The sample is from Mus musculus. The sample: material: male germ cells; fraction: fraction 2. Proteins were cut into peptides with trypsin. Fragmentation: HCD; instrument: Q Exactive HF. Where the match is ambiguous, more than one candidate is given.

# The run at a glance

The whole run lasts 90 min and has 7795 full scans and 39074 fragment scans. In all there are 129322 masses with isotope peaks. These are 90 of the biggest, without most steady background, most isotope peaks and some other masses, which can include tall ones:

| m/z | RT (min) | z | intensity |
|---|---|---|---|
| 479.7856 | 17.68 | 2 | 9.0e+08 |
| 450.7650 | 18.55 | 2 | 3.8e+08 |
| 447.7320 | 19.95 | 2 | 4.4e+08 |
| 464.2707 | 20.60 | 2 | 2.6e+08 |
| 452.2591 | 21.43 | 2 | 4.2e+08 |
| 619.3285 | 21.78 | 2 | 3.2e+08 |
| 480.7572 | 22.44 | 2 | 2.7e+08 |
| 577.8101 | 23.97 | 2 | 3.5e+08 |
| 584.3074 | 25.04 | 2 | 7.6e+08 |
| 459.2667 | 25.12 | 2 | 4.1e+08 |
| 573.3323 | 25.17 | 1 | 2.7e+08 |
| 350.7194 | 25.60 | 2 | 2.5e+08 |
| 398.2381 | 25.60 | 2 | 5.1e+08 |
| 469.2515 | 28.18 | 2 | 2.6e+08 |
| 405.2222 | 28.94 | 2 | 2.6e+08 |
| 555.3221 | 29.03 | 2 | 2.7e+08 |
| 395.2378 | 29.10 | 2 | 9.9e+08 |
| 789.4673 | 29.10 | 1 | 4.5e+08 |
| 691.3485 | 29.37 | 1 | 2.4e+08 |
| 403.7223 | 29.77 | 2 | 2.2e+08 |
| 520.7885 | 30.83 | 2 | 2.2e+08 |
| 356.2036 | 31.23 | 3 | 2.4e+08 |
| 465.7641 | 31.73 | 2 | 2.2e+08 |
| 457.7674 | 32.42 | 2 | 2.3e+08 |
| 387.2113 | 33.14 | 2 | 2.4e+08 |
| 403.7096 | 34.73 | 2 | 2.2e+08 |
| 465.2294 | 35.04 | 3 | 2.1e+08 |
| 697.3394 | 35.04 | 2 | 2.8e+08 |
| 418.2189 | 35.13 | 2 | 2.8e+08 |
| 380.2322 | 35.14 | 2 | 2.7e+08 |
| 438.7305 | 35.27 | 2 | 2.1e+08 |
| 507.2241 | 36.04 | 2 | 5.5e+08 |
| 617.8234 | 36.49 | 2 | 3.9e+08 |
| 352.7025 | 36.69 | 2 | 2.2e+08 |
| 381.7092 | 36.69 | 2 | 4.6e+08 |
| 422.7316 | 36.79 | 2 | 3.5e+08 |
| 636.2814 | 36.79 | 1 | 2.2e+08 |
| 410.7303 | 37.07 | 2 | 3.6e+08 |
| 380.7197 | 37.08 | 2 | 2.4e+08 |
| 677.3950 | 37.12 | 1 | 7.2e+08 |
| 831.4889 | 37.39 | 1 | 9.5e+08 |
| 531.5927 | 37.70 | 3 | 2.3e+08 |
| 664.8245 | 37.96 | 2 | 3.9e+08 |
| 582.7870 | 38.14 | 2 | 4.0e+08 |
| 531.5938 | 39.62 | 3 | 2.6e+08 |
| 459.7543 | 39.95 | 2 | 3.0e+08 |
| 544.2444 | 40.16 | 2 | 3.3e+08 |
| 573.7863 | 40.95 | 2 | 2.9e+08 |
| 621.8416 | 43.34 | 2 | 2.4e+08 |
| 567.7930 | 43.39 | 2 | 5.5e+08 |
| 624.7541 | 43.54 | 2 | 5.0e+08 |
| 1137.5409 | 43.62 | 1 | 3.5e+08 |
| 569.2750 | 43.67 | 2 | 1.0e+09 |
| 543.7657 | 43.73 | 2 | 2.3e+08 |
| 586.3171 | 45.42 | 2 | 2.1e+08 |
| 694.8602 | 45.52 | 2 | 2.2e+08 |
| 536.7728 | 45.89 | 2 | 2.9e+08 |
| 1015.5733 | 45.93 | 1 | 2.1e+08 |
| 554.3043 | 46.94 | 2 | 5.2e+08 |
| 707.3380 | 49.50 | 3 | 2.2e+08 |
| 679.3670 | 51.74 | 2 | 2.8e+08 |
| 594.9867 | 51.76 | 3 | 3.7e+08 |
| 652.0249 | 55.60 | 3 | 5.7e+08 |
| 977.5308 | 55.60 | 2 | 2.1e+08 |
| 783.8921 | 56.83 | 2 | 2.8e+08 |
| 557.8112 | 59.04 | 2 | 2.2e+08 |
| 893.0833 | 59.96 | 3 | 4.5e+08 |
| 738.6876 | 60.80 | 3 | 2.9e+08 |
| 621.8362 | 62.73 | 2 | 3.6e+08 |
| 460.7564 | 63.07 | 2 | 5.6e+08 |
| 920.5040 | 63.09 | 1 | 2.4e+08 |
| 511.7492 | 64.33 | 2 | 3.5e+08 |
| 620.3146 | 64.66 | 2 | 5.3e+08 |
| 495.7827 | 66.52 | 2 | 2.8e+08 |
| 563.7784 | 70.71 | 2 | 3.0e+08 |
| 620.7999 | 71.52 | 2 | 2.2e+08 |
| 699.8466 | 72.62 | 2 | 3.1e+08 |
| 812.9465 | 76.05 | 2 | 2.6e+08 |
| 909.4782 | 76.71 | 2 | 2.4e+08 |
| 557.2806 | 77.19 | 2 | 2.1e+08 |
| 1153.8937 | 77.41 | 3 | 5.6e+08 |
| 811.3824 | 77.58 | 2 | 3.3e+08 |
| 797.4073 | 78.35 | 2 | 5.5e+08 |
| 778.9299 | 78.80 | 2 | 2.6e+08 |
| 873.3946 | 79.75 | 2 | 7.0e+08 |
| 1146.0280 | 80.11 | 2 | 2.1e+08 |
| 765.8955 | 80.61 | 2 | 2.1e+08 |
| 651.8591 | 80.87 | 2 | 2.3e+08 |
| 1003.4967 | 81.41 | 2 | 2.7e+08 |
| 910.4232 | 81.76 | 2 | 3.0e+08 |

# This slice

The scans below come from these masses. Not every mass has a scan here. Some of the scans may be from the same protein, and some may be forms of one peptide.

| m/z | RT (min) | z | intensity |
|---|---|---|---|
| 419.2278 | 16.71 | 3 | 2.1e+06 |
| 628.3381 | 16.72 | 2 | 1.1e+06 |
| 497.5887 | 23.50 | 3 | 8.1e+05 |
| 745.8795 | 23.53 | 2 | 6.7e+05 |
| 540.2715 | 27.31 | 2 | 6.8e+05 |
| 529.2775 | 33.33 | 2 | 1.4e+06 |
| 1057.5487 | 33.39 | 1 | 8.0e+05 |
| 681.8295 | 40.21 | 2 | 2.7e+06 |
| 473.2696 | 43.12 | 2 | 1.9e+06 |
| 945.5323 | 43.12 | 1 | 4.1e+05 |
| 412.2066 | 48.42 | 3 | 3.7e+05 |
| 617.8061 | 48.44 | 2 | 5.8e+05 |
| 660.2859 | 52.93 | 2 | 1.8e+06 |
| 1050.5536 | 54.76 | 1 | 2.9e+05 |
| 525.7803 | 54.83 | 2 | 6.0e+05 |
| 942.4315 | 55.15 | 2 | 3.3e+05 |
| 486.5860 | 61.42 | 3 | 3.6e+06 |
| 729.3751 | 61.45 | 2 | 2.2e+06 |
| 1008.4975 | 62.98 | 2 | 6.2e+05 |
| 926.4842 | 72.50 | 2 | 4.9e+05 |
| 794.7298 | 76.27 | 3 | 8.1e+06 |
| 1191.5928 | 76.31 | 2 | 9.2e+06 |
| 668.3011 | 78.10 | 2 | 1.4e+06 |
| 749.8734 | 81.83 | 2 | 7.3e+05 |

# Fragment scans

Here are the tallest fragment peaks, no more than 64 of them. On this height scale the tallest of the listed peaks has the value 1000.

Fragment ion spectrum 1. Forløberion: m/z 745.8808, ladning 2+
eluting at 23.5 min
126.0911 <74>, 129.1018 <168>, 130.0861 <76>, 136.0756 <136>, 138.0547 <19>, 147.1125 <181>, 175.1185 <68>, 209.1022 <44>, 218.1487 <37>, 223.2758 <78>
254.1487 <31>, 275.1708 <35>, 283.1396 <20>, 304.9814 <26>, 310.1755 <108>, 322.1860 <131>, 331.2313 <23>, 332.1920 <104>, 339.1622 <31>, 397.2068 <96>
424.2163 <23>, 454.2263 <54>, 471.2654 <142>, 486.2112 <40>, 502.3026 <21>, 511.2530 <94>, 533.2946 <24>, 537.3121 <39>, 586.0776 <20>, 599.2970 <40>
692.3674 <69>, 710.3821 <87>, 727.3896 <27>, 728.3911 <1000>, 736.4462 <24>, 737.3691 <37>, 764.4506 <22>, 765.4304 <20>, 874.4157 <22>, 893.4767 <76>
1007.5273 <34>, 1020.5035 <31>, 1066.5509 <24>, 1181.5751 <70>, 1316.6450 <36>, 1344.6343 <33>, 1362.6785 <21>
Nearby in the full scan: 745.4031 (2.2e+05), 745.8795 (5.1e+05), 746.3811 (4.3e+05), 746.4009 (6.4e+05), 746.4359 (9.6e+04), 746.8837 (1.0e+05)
Ranked matches: {"RLSNPPVENSSYK": "99%"}
Source protein: MORC family CW-type zinc finger protein 3 (Morc3, F7BJB9)
Peak labels: 147.1125: y1 +K, 310.1755: y2 +Y, 397.2068: y3 +S, 1020.5035: y9, 471.2654: b4, 764.4506: b7 +PPV, 893.4767: b8 +E, 1007.5273: b9 +N, 1181.5751: b11 +SS, 1344.6343: b12 +Y, 129.1018: y1-H2O, 130.0861: y1-NH3, 1316.6450: y12-H2O, 736.4462: a7, 737.3691: prec-NH3^2+, 136.0756: imm. Y

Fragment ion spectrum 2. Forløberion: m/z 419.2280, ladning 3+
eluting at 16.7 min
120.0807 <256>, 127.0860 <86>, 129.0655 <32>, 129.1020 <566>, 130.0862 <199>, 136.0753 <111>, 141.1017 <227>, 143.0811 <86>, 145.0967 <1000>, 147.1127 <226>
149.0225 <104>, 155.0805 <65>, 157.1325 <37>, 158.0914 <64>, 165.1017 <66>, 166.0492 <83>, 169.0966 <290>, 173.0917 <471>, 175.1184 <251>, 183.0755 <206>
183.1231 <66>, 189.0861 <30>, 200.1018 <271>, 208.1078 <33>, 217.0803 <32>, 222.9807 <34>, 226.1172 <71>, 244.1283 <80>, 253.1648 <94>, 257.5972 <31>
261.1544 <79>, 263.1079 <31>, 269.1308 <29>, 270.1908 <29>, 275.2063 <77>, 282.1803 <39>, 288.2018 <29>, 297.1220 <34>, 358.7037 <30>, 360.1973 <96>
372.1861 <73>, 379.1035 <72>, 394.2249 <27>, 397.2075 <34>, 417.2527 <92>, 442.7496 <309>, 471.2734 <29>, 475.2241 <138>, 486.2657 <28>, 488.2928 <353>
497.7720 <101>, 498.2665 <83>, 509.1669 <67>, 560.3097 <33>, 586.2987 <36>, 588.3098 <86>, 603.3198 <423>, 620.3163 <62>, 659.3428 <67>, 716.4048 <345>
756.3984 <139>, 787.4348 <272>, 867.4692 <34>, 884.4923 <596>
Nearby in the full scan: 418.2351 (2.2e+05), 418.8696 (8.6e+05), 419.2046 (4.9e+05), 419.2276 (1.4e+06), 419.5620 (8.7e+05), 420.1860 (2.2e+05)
Ranked matches: {"TAAQPALDANRK": "99%"}
Source protein: BRCA1-A complex subunit RAP80 (Uimc1, Q5U5Q9)
Peak labels: 147.1127: y1 +K, 417.2527: y3 +NR, 488.2928: y4 +A, 603.3198: y5 +D, 716.4048: y6 +L, 358.7037: y6^2+, 787.4348: y7 +A, 394.2249: y7^2+, 884.4923: y8 +P, 442.7496: y8^2+, 173.0917: b2 +TA, 244.1283: b3 +A, 372.1861: b4 +Q, 129.1020: y1-H2O, 130.0862: y1-NH3, 586.2987: y5-NH3, 867.4692: y8-NH3, 497.7720: y9-H2O^2+, 498.2665: y9-NH3^2+, 155.0805: b2-H2O, 226.1172: b3-H2O, 145.0967: a2, 141.1017: internal PA-CO, 143.0811: internal AA, 169.0966: internal PA, 200.1018: internal AQ, 282.1803: internal PAL, 397.2075: internal PALD

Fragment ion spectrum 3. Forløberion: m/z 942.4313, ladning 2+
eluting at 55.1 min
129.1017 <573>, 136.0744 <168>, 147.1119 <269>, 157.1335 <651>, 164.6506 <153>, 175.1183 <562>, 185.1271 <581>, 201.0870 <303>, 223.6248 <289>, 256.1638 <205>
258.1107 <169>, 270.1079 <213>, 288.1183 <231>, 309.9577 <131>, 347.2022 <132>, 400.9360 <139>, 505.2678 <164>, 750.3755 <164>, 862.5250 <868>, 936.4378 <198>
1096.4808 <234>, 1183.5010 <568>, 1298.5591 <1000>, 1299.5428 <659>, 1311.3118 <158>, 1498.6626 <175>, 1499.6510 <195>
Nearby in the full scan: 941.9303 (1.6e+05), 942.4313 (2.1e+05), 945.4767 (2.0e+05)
Ranked matches: {"AIAESLN[Deamidated]SC[Carbamidomethyl]WSSAASATR as its M+1 isotope": "90%"}
Source protein: BRCA1-A complex subunit RAP80 (Uimc1, Q5U5Q9)
Peak labels: 175.1183: y1 +R, 347.2022: y3 +AT, 505.2678: y5 +AS, 750.3755: y8 +SSA, 936.4378: y9 +W, 1096.4808: y10 +C[Carbamidomethyl], 1183.5010: y11 +S, 1298.5591: y12 +N[Deamidated], 1498.6626: y14 +SL, 185.1271: b2 +AI, 256.1638: b3 +A, 157.1335: a2, 201.0870: internal AE, 270.1079: internal AES-H2O, 288.1183: internal AES

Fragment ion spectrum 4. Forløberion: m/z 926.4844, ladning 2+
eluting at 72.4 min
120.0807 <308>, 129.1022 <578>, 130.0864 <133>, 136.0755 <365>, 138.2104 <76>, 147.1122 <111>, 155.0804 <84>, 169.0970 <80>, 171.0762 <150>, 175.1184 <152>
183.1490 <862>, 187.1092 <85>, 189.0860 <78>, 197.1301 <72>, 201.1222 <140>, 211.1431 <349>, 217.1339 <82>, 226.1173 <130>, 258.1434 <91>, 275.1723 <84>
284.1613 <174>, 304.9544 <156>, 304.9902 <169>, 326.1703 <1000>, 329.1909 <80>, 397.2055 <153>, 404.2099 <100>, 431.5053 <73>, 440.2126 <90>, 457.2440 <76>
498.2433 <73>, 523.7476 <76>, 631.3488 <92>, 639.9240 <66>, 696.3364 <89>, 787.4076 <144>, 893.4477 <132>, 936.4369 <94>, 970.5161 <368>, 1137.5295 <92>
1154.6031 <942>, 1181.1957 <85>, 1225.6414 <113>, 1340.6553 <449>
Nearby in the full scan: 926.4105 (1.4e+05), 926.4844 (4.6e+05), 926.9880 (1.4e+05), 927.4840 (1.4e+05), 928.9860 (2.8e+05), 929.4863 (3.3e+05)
Ranked matches: {"STLPIDAPSPLENLEQK": "99%"}
Source protein: Microtubule-associated protein 4 (Map4, P27546)
Peak labels: 147.1122: y1 +K, 275.1723: y2 +Q, 404.2099: y3 +E, 631.3488: y5 +NL, 970.5161: y8 +PLE, 1154.6031: y10 +PS, 1225.6414: y11 +A, 1340.6553: y12 +D, 189.0860: b2 +ST, 129.1022: y1-H2O, 130.0864: y1-NH3, 258.1434: y2-NH3, 171.0762: b2-H2O, 284.1613: b3-H2O, 326.1703: internal PID, 397.2055: internal PIDA

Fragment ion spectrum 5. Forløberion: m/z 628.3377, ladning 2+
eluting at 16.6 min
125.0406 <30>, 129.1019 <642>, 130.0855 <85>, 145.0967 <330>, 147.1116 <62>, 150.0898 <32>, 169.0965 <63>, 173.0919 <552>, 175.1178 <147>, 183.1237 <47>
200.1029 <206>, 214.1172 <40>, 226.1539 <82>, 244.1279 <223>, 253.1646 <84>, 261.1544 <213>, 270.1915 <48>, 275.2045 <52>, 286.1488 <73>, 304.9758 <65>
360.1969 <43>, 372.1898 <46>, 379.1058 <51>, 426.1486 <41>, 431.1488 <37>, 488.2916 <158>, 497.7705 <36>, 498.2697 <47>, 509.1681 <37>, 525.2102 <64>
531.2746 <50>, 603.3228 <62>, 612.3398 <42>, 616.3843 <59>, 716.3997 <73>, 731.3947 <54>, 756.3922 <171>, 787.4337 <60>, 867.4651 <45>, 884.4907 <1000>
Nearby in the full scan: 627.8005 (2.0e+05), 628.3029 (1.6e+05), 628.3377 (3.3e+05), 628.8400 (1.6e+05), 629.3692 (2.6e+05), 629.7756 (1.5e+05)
Same neutral mass as scan 2, in a different charge state and at about the same time. Recurring here: scan 2's b3, b4, y1, y4, y5, y6, y7 and y8.
Ranked matches: {"TAAQPALDANRK": "99%"}
Source protein: BRCA1-A complex subunit RAP80 (Uimc1, Q5U5Q9)
Peak labels: 147.1116: y1 +K, 488.2916: y4 +ANR, 603.3228: y5 +D, 716.3997: y6 +L, 787.4337: y7 +A, 884.4907: y8 +P, 173.0919: b2 +TA, 244.1279: b3 +A, 372.1898: b4 +Q, 129.1019: y1-H2O, 130.0855: y1-NH3, 867.4651: y8-NH3, 497.7705: y9-H2O^2+, 498.2697: y9-NH3^2+, 145.0967: a2, 169.0965: internal PA, 200.1029: internal AQ

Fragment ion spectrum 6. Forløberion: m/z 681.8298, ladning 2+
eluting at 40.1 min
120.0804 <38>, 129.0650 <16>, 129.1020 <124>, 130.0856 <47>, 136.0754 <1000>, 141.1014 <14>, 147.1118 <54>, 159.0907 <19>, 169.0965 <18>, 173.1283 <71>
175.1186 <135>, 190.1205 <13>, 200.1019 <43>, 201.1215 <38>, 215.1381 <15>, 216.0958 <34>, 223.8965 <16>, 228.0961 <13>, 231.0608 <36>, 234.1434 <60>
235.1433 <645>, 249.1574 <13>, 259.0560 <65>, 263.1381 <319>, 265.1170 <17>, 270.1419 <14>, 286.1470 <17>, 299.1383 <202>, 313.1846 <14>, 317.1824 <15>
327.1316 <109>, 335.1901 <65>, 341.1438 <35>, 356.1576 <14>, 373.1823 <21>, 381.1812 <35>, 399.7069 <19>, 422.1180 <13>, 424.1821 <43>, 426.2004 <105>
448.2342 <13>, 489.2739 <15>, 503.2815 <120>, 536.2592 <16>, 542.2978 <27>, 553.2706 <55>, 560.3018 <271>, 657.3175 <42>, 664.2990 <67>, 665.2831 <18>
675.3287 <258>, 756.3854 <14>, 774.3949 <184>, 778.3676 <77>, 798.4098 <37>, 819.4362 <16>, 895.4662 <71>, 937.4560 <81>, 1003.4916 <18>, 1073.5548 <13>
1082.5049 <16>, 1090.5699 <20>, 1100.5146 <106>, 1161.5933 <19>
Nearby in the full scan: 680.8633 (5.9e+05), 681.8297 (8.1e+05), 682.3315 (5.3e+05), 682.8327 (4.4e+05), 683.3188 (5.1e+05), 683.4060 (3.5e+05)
Ranked matches: {"YVYYVN[Deamidated]GPATSK": "99%"}
Source protein: Dihydroxyacetone phosphate acyltransferase (Gnpat, P98192)
Peak labels: 147.1118: y1 +K, 234.1434: y2 +S, 335.1901: y3 +T, 503.2815: y5 +PA, 560.3018: y6 +G, 675.3287: y7 +N[Deamidated], 774.3949: y8 +V, 937.4560: y9 +Y, 1100.5146: y10 +Y, 263.1381: b2 +YV, 426.2004: b3 +Y, 129.1020: y1-H2O, 130.0856: y1-NH3, 317.1824: y3-H2O, 657.3175: y7-H2O, 756.3854: y8-H2O, 1082.5049: y10-H2O, 235.1433: a2, 141.1014: internal PA-CO, 169.0965: internal PA, 270.1419: internal PAT, 299.1383: internal YY-CO, 327.1316: internal YY, 341.1438: internal N[Deamidated]GPA, 136.0754: imm. Y

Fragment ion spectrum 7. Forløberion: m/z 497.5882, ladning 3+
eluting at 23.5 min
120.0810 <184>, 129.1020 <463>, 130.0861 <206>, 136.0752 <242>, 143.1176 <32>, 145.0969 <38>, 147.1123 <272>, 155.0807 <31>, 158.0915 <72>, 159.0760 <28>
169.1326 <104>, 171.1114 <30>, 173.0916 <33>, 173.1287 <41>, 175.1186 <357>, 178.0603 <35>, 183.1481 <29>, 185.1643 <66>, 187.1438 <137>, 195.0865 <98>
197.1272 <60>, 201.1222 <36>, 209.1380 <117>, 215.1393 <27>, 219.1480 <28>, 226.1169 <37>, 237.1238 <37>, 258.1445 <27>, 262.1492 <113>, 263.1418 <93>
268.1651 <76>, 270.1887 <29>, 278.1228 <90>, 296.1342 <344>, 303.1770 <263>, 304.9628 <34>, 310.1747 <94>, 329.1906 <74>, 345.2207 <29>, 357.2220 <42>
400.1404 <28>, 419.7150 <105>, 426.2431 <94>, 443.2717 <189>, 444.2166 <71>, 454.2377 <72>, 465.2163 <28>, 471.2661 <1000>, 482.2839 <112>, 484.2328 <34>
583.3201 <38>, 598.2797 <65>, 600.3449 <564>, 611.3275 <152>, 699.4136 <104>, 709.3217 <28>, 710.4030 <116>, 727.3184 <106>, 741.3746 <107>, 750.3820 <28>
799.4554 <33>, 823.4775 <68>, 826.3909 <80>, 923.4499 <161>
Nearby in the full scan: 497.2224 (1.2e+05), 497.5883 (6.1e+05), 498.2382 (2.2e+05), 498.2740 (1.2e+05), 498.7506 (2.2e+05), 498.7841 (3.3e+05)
Same neutral mass as scan 1, at another charge and at about the same time. The peaks in common include that scan's b4, y1 and y2.
Ranked matches: {"RLSNPPVENSSYK": "99%"}
Source protein: MORC family CW-type zinc finger protein 3 (Morc3, F7BJB9)
Peak labels: 147.1123: y1 +K, 310.1747: y2 +Y, 484.2328: y4 +SS, 598.2797: y5 +N, 727.3184: y6 +E, 826.3909: y7 +V, 923.4499: y8 +P, 270.1887: b2 +RL, 357.2220: b3 +S, 471.2661: b4 +N, 129.1020: y1-H2O, 130.0861: y1-NH3, 709.3217: y6-H2O, 454.2377: b4-NH3, 443.2717: a4, 136.0752: imm. Y
Looks chimeric with: ATLVEHGIR/2 at m/z 498.28, with 173.0916: b2, 175.1186: y1, 345.2207: y3, 482.2839: y4, 611.3275: y5, 823.4775: y7

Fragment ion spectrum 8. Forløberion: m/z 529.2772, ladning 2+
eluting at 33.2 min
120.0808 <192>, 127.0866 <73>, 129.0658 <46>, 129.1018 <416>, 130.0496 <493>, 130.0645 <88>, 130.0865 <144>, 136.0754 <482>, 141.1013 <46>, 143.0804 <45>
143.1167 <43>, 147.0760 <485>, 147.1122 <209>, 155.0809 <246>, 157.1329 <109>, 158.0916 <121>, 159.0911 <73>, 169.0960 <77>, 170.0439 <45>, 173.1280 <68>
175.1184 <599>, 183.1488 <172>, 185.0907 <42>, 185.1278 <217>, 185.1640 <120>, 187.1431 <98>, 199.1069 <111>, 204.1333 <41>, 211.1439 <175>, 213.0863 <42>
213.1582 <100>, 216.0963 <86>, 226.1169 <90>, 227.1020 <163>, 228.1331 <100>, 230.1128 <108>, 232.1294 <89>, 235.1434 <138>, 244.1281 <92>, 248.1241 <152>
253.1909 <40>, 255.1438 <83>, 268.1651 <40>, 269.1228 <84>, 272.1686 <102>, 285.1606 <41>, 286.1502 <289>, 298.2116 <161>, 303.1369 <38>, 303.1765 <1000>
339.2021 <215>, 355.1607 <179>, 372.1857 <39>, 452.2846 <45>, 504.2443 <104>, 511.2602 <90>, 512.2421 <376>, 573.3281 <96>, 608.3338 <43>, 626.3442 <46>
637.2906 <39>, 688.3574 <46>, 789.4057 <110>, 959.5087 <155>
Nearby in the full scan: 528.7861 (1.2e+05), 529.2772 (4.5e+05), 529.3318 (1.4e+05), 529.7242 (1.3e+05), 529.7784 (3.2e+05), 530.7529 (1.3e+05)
Ranked matches: {"LPLQSSPSTQ": "98%"}
Source protein: Kinetochore-associated protein DSN1 homolog (Dsn1, Q9CYC5)
Peak labels: 147.0760: y1 +Q, 248.1241: y2 +T, 211.1439: b2 +LP, 452.2846: b4 +LQ, 626.3442: b6 +SS, 129.0658: y1-H2O, 130.0496: y1-NH3, 230.1128: y2-H2O, 608.3338: b6-H2O, 183.1488: a2

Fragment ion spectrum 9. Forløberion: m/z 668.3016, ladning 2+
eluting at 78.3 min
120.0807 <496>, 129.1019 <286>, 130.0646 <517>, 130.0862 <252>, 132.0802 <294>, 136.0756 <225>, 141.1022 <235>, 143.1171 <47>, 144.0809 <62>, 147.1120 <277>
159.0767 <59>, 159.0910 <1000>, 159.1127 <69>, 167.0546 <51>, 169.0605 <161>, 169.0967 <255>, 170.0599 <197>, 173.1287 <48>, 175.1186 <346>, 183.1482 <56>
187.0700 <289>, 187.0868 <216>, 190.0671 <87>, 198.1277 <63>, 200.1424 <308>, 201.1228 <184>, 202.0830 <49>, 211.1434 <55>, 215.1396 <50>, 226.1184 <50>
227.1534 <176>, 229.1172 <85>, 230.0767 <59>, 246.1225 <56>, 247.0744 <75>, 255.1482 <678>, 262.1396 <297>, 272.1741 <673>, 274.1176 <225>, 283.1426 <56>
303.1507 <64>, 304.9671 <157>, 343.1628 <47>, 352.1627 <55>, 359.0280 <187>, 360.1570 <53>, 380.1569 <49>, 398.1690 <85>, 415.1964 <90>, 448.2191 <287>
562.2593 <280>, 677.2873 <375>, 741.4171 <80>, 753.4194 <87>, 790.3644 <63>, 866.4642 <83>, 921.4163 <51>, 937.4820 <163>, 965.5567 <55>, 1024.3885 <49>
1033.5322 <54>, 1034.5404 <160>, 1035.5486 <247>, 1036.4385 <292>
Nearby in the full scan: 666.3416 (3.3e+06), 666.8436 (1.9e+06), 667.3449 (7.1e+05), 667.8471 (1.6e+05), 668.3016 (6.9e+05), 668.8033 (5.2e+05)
Ranked matches: {"WLDMLN[Deamidated]NWDK": "95%", "WLDMLNN[Deamidated]WDK": "5%"}
Source protein: TBC1 domain family member 10A (Tbc1d10a, P58802)
Peak labels (first sequence): 147.1120: y1 +K, 262.1396: y2 +D, 448.2191: y3 +W, 562.2593: y4 +N, 677.2873: y5 +N[Deamidated], 790.3644: y6 +L, 921.4163: y7 +M, 1036.4385: y8 +D, 415.1964: b3 +WLD, 129.1019: y1-H2O, 130.0862: y1-NH3, 272.1741: a2, 343.1628: internal LN[Deamidated]N, 360.1570: internal LDM, 159.0910: imm. W

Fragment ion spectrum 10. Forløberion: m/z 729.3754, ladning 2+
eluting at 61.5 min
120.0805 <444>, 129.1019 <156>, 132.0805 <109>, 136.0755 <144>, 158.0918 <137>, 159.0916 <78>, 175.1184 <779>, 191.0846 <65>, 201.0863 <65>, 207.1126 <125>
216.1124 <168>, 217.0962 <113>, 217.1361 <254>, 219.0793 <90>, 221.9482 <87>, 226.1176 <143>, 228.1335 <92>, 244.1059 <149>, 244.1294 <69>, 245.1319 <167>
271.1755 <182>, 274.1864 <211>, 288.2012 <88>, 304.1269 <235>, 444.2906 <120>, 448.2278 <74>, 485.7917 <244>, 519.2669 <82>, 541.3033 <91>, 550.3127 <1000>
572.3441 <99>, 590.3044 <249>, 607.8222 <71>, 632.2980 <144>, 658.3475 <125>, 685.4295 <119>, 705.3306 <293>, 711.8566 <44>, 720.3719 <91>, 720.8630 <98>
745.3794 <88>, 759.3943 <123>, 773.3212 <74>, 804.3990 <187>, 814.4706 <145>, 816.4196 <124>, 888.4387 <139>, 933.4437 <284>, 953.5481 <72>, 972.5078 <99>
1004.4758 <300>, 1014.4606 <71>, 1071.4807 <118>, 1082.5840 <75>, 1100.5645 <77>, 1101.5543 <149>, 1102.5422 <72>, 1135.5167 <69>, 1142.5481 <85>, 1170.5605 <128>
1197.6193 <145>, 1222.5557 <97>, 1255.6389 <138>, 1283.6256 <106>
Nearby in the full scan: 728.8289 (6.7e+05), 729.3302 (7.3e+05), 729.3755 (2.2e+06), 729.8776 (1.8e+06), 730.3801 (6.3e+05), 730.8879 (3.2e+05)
Ranked matches: {"GWDERELQGVLR": "99%"}
Source protein: Dipeptidase 3 (Dpep3, Q9DA79)
Peak labels: 175.1184: y1 +R, 288.2012: y2 +L, 444.2906: y4 +GV, 572.3441: y5 +Q, 685.4295: y6 +L, 814.4706: y7 +E, 485.7917: y8^2+ +R, 550.3127: y9^2+ +E, 607.8222: y10^2+ +D, 244.1059: b2 +GW, 773.3212: b6, 1014.4606: b8 +LQ, 1071.4807: b9 +G, 1170.5605: b10 +V, 1283.6256: b11 +L, 158.0918: y1-NH3, 271.1755: y2-NH3, 953.5481: y8-NH3, 1082.5840: y9-NH3, 541.3033: y9-H2O^2+, 1197.6193: y10-NH3, 216.1124: a2, 1142.5481: a10, 1255.6389: a11, 720.3719: prec-H2O^2+, 720.8630: prec-NH3^2+, 159.0916: imm. W

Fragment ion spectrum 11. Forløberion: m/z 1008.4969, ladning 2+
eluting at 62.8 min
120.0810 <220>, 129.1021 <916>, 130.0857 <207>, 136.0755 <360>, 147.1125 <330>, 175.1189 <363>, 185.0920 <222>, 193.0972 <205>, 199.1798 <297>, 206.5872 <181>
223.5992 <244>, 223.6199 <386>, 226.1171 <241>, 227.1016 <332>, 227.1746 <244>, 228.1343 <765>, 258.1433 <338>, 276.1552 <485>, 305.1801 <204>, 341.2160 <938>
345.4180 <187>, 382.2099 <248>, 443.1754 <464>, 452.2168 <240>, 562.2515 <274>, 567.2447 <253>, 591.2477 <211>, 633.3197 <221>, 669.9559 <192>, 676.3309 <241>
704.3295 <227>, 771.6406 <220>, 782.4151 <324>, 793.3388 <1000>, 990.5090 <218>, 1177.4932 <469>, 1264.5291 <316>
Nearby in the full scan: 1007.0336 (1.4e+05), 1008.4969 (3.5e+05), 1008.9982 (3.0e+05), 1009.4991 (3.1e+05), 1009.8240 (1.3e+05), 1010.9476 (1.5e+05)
Ranked matches: {"IINLNLASPASEPEN[Deamidated]SSMK": "90%"}
Source protein: MORC family CW-type zinc finger protein 3 (Morc3, F7BJB9)
Peak labels: 147.1125: y1 +K, 452.2168: y4 +SSM, 567.2447: y5 +N[Deamidated], 793.3388: y7 +PE, 1177.4932: y11, 1264.5291: y12 +S, 227.1746: b2 +II, 341.2160: b3 +N, 129.1021: y1-H2O, 130.0857: y1-NH3, 199.1798: a2, 443.1754: internal SEPE

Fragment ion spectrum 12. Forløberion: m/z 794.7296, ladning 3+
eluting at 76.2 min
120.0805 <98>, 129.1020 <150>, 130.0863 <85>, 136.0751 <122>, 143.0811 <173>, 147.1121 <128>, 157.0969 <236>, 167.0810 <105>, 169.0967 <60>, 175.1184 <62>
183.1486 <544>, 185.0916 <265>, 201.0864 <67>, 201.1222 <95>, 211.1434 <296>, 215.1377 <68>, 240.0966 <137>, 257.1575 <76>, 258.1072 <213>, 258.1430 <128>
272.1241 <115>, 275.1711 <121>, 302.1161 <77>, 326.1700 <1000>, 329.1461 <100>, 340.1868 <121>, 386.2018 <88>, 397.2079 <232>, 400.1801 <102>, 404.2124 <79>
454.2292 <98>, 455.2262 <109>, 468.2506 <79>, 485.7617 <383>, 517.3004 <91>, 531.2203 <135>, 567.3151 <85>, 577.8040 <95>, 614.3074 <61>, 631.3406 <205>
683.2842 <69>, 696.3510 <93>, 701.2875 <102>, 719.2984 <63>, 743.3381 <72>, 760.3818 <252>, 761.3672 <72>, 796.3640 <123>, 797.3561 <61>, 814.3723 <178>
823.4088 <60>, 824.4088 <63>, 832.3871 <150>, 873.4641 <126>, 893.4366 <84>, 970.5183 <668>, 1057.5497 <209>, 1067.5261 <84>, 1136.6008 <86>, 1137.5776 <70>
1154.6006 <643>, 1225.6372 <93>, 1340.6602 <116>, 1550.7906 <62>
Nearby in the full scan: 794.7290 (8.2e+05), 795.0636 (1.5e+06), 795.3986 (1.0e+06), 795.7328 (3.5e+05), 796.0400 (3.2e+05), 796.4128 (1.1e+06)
Compared with scan 4, the neutral mass is about 530.21 Da heavier. Shared peaks include scan 4's y1, y2, y3, y5, y8, y10, y11 and y12. Shifted by that mass: that scan's b2 to 719.2984 (b7 here).
Ranked matches: {"AAEQMSTLPIDAPSPLENLEQK": "99%"}
Source protein: Microtubule-associated protein 4 (Map4, P27546)
Peak labels: 147.1121: y1 +K, 275.1711: y2 +Q, 404.2124: y3 +E, 517.3004: y4 +L, 631.3406: y5 +N, 760.3818: y6 +E, 873.4641: y7 +L, 970.5183: y8 +P, 485.7617: y8^2+, 1057.5497: y9 +S, 1154.6006: y10 +P, 577.8040: y10^2+, 1225.6372: y11 +A, 1340.6602: y12 +D, 1550.7906: y14 +PI, 143.0811: b2 +AA, 272.1241: b3 +E, 400.1801: b4 +Q, 531.2203: b5 +M, 719.2984: b7 +ST, 832.3871: b8 +L, 129.1020: y1-H2O, 130.0863: y1-NH3, 257.1575: y2-H2O, 258.1430: y2-NH3, 386.2018: y3-H2O, 614.3074: y5-NH3, 1136.6008: y10-H2O, 1137.5776: y10-NH3, 701.2875: b7-H2O, 814.3723: b8-H2O, 157.0969: internal PS-CO, 167.0810: internal PS-H2O, 169.0967: internal AP, 183.1486: internal LP-CO, 185.0916: internal PS, 201.0864: internal AE, 211.1434: internal LP, 215.1377: internal TL, 240.0966: internal EQ-H2O, 258.1072: internal EQ, 326.1700: internal PID, 329.1461: internal AEQ, 340.1868: internal PLE, 397.2079: internal PIDA, 454.2292: internal PLEN, 567.3151: internal PLENL, 696.3510: internal PLENLE

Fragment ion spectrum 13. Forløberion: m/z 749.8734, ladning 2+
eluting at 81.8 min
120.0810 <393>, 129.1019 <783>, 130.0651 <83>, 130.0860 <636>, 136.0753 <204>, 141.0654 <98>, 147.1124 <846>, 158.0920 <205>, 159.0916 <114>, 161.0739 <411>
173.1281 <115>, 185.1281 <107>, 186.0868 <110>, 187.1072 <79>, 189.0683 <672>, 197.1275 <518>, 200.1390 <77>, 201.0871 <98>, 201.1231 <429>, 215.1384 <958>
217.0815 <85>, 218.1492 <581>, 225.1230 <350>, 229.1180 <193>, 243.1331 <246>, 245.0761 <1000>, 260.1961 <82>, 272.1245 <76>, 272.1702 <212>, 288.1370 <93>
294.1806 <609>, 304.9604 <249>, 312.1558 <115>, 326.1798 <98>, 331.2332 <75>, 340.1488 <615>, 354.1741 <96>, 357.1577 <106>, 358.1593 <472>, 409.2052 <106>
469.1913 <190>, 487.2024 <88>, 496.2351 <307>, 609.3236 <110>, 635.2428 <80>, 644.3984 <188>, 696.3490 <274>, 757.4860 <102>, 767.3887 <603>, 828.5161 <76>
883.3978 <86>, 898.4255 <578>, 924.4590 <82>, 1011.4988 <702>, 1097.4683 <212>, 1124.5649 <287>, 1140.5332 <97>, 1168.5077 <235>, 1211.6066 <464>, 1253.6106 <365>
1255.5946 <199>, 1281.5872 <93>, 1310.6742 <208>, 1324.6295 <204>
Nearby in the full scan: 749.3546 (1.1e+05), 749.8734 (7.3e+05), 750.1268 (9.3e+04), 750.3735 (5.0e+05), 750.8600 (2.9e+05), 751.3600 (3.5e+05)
Ranked matches: {"GMVSLSEIEEALAK, carrying a sodium ion in place of a proton (+21.982 Da) at an undetermined site": "90%"}
Source protein: Microtubule-associated protein 4 (Map4, P27546)
Peak labels: 147.1124: y1 +K, 218.1492: y2 +A, 331.2332: y3 +L, 924.4590: y8, 1011.4988: y9 +S, 1124.5649: y10 +L, 1211.6066: y11 +S, 1310.6742: y12 +V, 189.0683: b2 +GM, 288.1370: b3 +V, 1097.4683: b10, 1168.5077: b11 +A, 1281.5872: b12 +L, 129.1019: y1-H2O, 130.0860: y1-NH3, 200.1390: y2-H2O, 201.1231: y2-NH3, 357.1577: b4-H2O, 161.0739: a2

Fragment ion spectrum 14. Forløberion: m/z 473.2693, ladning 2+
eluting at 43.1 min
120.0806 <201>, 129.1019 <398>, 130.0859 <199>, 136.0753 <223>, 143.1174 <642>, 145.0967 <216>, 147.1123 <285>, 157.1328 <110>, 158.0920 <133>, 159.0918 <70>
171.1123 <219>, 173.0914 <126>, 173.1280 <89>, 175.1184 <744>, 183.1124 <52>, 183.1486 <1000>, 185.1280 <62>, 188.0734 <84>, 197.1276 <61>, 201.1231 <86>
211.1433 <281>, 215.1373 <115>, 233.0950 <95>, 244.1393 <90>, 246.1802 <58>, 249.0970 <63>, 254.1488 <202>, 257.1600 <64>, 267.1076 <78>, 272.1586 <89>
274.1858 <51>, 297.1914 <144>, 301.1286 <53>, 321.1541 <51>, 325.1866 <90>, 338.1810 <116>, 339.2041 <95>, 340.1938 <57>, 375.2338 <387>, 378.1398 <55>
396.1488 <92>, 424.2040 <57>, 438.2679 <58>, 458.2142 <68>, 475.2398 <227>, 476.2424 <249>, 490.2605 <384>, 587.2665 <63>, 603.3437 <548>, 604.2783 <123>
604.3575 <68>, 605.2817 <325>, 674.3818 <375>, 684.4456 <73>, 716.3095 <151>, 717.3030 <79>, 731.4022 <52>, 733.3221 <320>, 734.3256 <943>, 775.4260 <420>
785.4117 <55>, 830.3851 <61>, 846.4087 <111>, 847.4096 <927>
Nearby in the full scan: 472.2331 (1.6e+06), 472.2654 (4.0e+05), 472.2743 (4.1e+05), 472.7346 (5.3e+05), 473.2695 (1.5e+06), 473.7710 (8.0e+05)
Ranked matches: {"GLTALDTVR": "99%"}
Source protein: Ankyrin repeat and SAM domain-containing protein 1A (Anks1a, P59672)
Peak labels: 175.1184: y1 +R, 274.1858: y2 +V, 375.2338: y3 +T, 490.2605: y4 +D, 603.3437: y5 +L, 674.3818: y6 +A, 775.4260: y7 +T, 171.1123: b2 +GL, 272.1586: b3 +T, 158.0920: y1-NH3, 257.1600: y2-NH3, 254.1488: b3-H2O, 325.1866: b4-H2O, 438.2679: b5-H2O, 143.1174: a2

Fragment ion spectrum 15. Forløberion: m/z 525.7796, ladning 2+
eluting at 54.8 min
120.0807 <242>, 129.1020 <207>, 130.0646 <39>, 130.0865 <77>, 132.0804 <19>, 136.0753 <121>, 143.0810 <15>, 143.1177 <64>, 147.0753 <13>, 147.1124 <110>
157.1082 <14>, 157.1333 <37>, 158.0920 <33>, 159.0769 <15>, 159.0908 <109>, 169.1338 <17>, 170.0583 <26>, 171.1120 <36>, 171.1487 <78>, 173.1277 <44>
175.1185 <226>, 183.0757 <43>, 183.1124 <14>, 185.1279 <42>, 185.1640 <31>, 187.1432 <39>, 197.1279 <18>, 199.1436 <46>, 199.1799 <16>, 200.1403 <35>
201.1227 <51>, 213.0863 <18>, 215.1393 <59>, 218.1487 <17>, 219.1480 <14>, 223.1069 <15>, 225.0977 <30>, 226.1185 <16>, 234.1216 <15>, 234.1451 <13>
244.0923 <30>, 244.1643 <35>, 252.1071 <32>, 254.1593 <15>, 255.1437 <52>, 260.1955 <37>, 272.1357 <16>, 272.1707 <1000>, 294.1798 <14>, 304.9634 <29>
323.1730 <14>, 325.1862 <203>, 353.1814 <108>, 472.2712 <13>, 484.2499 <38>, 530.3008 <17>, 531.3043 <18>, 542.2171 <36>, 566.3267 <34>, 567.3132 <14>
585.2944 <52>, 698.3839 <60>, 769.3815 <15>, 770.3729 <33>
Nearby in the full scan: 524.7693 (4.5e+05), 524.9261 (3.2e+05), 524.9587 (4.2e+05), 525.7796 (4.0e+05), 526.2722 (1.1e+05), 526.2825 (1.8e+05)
Ranked matches: {"[Gln->pyro-Glu]-QAGLLTPDPR": "99%"}
Source protein: Small ribosomal subunit protein uS9m (Mrps9, Q9D7N3)
Peak labels: 175.1185: y1 +R, 272.1707: y2 +P, 484.2499: y4 +PD, 585.2944: y5 +T, 698.3839: y6 +L, 183.0757: b2 +[Gln->pyro-Glu]-QA, 353.1814: b4 +GL, 567.3132: b6 +LT, 157.1082: y1-H2O, 158.0920: y1-NH3, 254.1593: y2-H2O, 255.1437: y2-NH3, 325.1862: a4, 143.1177: internal GL-CO, 171.1120: internal GL, 187.1432: internal LT-CO, 197.1279: internal LT-H2O, 213.0863: internal PD, 215.1393: internal LT

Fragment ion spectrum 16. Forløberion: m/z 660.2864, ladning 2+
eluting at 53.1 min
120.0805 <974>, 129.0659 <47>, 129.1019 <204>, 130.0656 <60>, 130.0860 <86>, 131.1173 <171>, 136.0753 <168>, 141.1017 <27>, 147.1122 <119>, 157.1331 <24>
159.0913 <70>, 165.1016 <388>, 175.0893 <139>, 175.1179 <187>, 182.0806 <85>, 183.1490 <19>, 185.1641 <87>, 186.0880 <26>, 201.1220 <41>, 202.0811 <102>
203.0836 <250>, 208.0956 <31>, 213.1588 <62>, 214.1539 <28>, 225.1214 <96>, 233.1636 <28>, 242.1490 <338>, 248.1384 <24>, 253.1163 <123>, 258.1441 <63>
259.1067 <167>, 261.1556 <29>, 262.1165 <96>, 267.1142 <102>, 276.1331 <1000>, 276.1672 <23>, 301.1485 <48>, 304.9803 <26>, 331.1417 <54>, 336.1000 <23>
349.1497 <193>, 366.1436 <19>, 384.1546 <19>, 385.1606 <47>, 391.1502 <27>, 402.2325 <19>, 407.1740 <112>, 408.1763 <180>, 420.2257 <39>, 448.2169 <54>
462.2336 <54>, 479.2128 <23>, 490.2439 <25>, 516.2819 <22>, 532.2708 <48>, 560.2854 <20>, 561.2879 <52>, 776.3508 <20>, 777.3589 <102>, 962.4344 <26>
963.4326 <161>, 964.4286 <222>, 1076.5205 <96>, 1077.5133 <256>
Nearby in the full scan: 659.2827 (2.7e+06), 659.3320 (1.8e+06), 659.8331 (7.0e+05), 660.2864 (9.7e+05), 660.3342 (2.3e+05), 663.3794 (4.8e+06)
Ranked matches: no confident match

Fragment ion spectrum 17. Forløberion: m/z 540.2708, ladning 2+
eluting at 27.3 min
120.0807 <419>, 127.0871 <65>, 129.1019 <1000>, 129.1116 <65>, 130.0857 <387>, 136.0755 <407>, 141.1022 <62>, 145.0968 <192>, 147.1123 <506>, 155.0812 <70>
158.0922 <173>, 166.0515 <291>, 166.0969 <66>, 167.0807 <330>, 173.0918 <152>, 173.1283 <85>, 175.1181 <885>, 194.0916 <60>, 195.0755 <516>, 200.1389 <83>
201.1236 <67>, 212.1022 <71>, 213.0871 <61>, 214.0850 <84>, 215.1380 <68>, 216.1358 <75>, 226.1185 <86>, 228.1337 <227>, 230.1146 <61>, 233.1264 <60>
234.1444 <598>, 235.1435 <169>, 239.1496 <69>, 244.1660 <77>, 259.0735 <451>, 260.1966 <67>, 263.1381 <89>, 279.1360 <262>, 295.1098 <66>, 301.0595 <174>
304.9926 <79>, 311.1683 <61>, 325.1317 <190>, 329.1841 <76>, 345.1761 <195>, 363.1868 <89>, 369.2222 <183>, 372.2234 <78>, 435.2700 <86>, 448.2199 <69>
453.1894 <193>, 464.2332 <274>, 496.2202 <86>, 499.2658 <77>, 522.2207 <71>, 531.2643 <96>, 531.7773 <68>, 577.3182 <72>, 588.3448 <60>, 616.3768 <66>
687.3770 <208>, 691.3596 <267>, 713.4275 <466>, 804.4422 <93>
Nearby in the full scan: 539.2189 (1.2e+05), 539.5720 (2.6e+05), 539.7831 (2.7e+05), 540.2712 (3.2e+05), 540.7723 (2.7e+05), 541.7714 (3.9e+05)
Ranked matches: {"QM[Oxidation]INLTESK": "99%"}
Source protein: MORC family CW-type zinc finger protein 3 (Morc3, F7BJB9)
Peak labels: 147.1123: y1 +K, 234.1444: y2 +S, 363.1868: y3 +E, 464.2332: y4 +T, 577.3182: y5 +L, 691.3596: y6 +N, 804.4422: y7 +I, 129.1019: y1-H2O, 130.0857: y1-NH3, 216.1358: y2-H2O, 345.1761: y3-H2O, 212.1022: b2-CH4SO, 259.0735: b2-NH3, 531.2643: prec-H2O^2+

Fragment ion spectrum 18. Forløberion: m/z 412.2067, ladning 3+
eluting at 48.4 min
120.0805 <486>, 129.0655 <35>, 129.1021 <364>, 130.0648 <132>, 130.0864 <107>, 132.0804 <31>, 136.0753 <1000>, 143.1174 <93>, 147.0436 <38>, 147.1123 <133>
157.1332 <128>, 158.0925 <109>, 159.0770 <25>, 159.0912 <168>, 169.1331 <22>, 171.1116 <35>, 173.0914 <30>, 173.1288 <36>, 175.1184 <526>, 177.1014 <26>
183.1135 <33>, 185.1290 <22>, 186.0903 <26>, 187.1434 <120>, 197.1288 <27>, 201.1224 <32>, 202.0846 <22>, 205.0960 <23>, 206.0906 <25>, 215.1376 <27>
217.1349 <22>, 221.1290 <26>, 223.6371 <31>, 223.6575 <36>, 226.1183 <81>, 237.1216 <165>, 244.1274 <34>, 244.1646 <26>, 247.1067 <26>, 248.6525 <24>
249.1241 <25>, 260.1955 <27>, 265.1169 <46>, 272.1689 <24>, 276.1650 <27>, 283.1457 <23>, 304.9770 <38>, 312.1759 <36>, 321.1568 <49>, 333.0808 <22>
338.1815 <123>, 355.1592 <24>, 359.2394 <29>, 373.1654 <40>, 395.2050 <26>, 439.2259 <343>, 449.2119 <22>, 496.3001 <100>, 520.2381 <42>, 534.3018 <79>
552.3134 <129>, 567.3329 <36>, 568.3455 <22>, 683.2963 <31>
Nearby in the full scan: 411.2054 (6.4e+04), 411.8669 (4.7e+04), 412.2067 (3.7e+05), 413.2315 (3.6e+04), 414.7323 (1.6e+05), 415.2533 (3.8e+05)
Ranked matches: {"DKEFYLTYR": "99%"}
Source protein: Fanconi anemia group A protein homolog (Fanca, Q9JL70)
Peak labels: 175.1184: y1 +R, 338.1815: y2 +Y, 439.2259: y3 +T, 552.3134: y4 +L, 244.1274: b2 +DK, 373.1654: b3 +E, 520.2381: b4 +F, 683.2963: b5 +Y, 449.2119: b7^2+ +LT, 158.0925: y1-NH3, 321.1568: y2-NH3, 534.3018: y4-H2O, 226.1183: b2-H2O, 355.1592: b3-H2O, 187.1434: internal LT-CO, 197.1288: internal LT-H2O, 215.1376: internal LT, 237.1216: internal TY-CO, 247.1067: internal TY-H2O, 265.1169: internal TY, 120.0805: imm. F, 136.0753: imm. Y

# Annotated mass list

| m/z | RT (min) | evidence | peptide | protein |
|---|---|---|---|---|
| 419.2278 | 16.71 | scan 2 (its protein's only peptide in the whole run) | TAAQPALDANRK | Uimc1 (rests on one peptide) |
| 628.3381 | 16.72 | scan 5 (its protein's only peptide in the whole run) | TAAQPALDANRK | Uimc1 (rests on one peptide) |
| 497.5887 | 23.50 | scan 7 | RLSNPPVENSSYK | Morc3 |
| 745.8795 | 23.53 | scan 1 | RLSNPPVENSSYK | Morc3 |
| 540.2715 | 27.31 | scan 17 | QM[Oxidation]INLTESK | Morc3 |
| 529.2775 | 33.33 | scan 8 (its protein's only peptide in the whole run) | LPLQSSPSTQ | Dsn1 (rests on one peptide) |
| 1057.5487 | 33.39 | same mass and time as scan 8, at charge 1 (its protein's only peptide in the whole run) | LPLQSSPSTQ | Dsn1 (rests on one peptide) |
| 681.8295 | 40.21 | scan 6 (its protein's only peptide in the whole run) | YVYYVN[Deamidated]GPATSK | Gnpat (rests on one peptide) |
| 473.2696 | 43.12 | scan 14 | GLTALDTVR | Anks1a |
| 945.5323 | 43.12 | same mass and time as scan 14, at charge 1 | GLTALDTVR | Anks1a |
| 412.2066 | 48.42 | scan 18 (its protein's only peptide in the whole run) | DKEFYLTYR | Fanca (rests on one peptide) |
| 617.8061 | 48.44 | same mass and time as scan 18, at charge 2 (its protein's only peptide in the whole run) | DKEFYLTYR | Fanca (rests on one peptide) |
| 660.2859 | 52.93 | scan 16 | unlabelled | - |
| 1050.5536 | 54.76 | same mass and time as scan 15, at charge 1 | [Gln->pyro-Glu]-QAGLLTPDPR | Mrps9 |
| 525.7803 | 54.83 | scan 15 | [Gln->pyro-Glu]-QAGLLTPDPR | Mrps9 |
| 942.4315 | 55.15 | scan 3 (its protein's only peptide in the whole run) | AIAESLN[Deamidated]SC[Carbamidomethyl]WSSAASATR as its M+1 isotope | Uimc1 (rests on one peptide) |
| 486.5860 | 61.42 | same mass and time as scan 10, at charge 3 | GWDERELQGVLR | Dpep3 |
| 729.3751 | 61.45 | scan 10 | GWDERELQGVLR | Dpep3 |
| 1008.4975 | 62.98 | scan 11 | IINLNLASPASEPEN[Deamidated]SSMK | Morc3 |
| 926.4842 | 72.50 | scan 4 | STLPIDAPSPLENLEQK | Map4 |
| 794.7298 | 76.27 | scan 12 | AAEQMSTLPIDAPSPLENLEQK | Map4 |
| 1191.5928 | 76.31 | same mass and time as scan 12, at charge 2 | AAEQMSTLPIDAPSPLENLEQK | Map4 |
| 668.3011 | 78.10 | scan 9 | WLDMLN[Deamidated]NWDK (site uncertain) | Tbc1d10a |
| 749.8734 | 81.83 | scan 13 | GMVSLSEIEEALAK + a sodium ion in place of a proton (+21.982 Da) (site open) | Map4 |

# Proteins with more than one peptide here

- Scans 1, 7, 11 and 17: 3 peptides of MORC family CW-type zinc finger protein 3 (Morc3, F7BJB9). These scans cover residues 155-163, 527-545 and 561-573 of its 942 residues.
- Scans 2, 3 and 5: 2 peptides of BRCA1-A complex subunit RAP80 (Uimc1, Q5U5Q9). These scans cover residues 113-130 and 557-568 of its 727 residues.
- Scans 4, 12 and 13: 3 peptides of Microtubule-associated protein 4 (Map4, P27546). These scans cover residues 378-391 and 604-625 of its 1125 residues.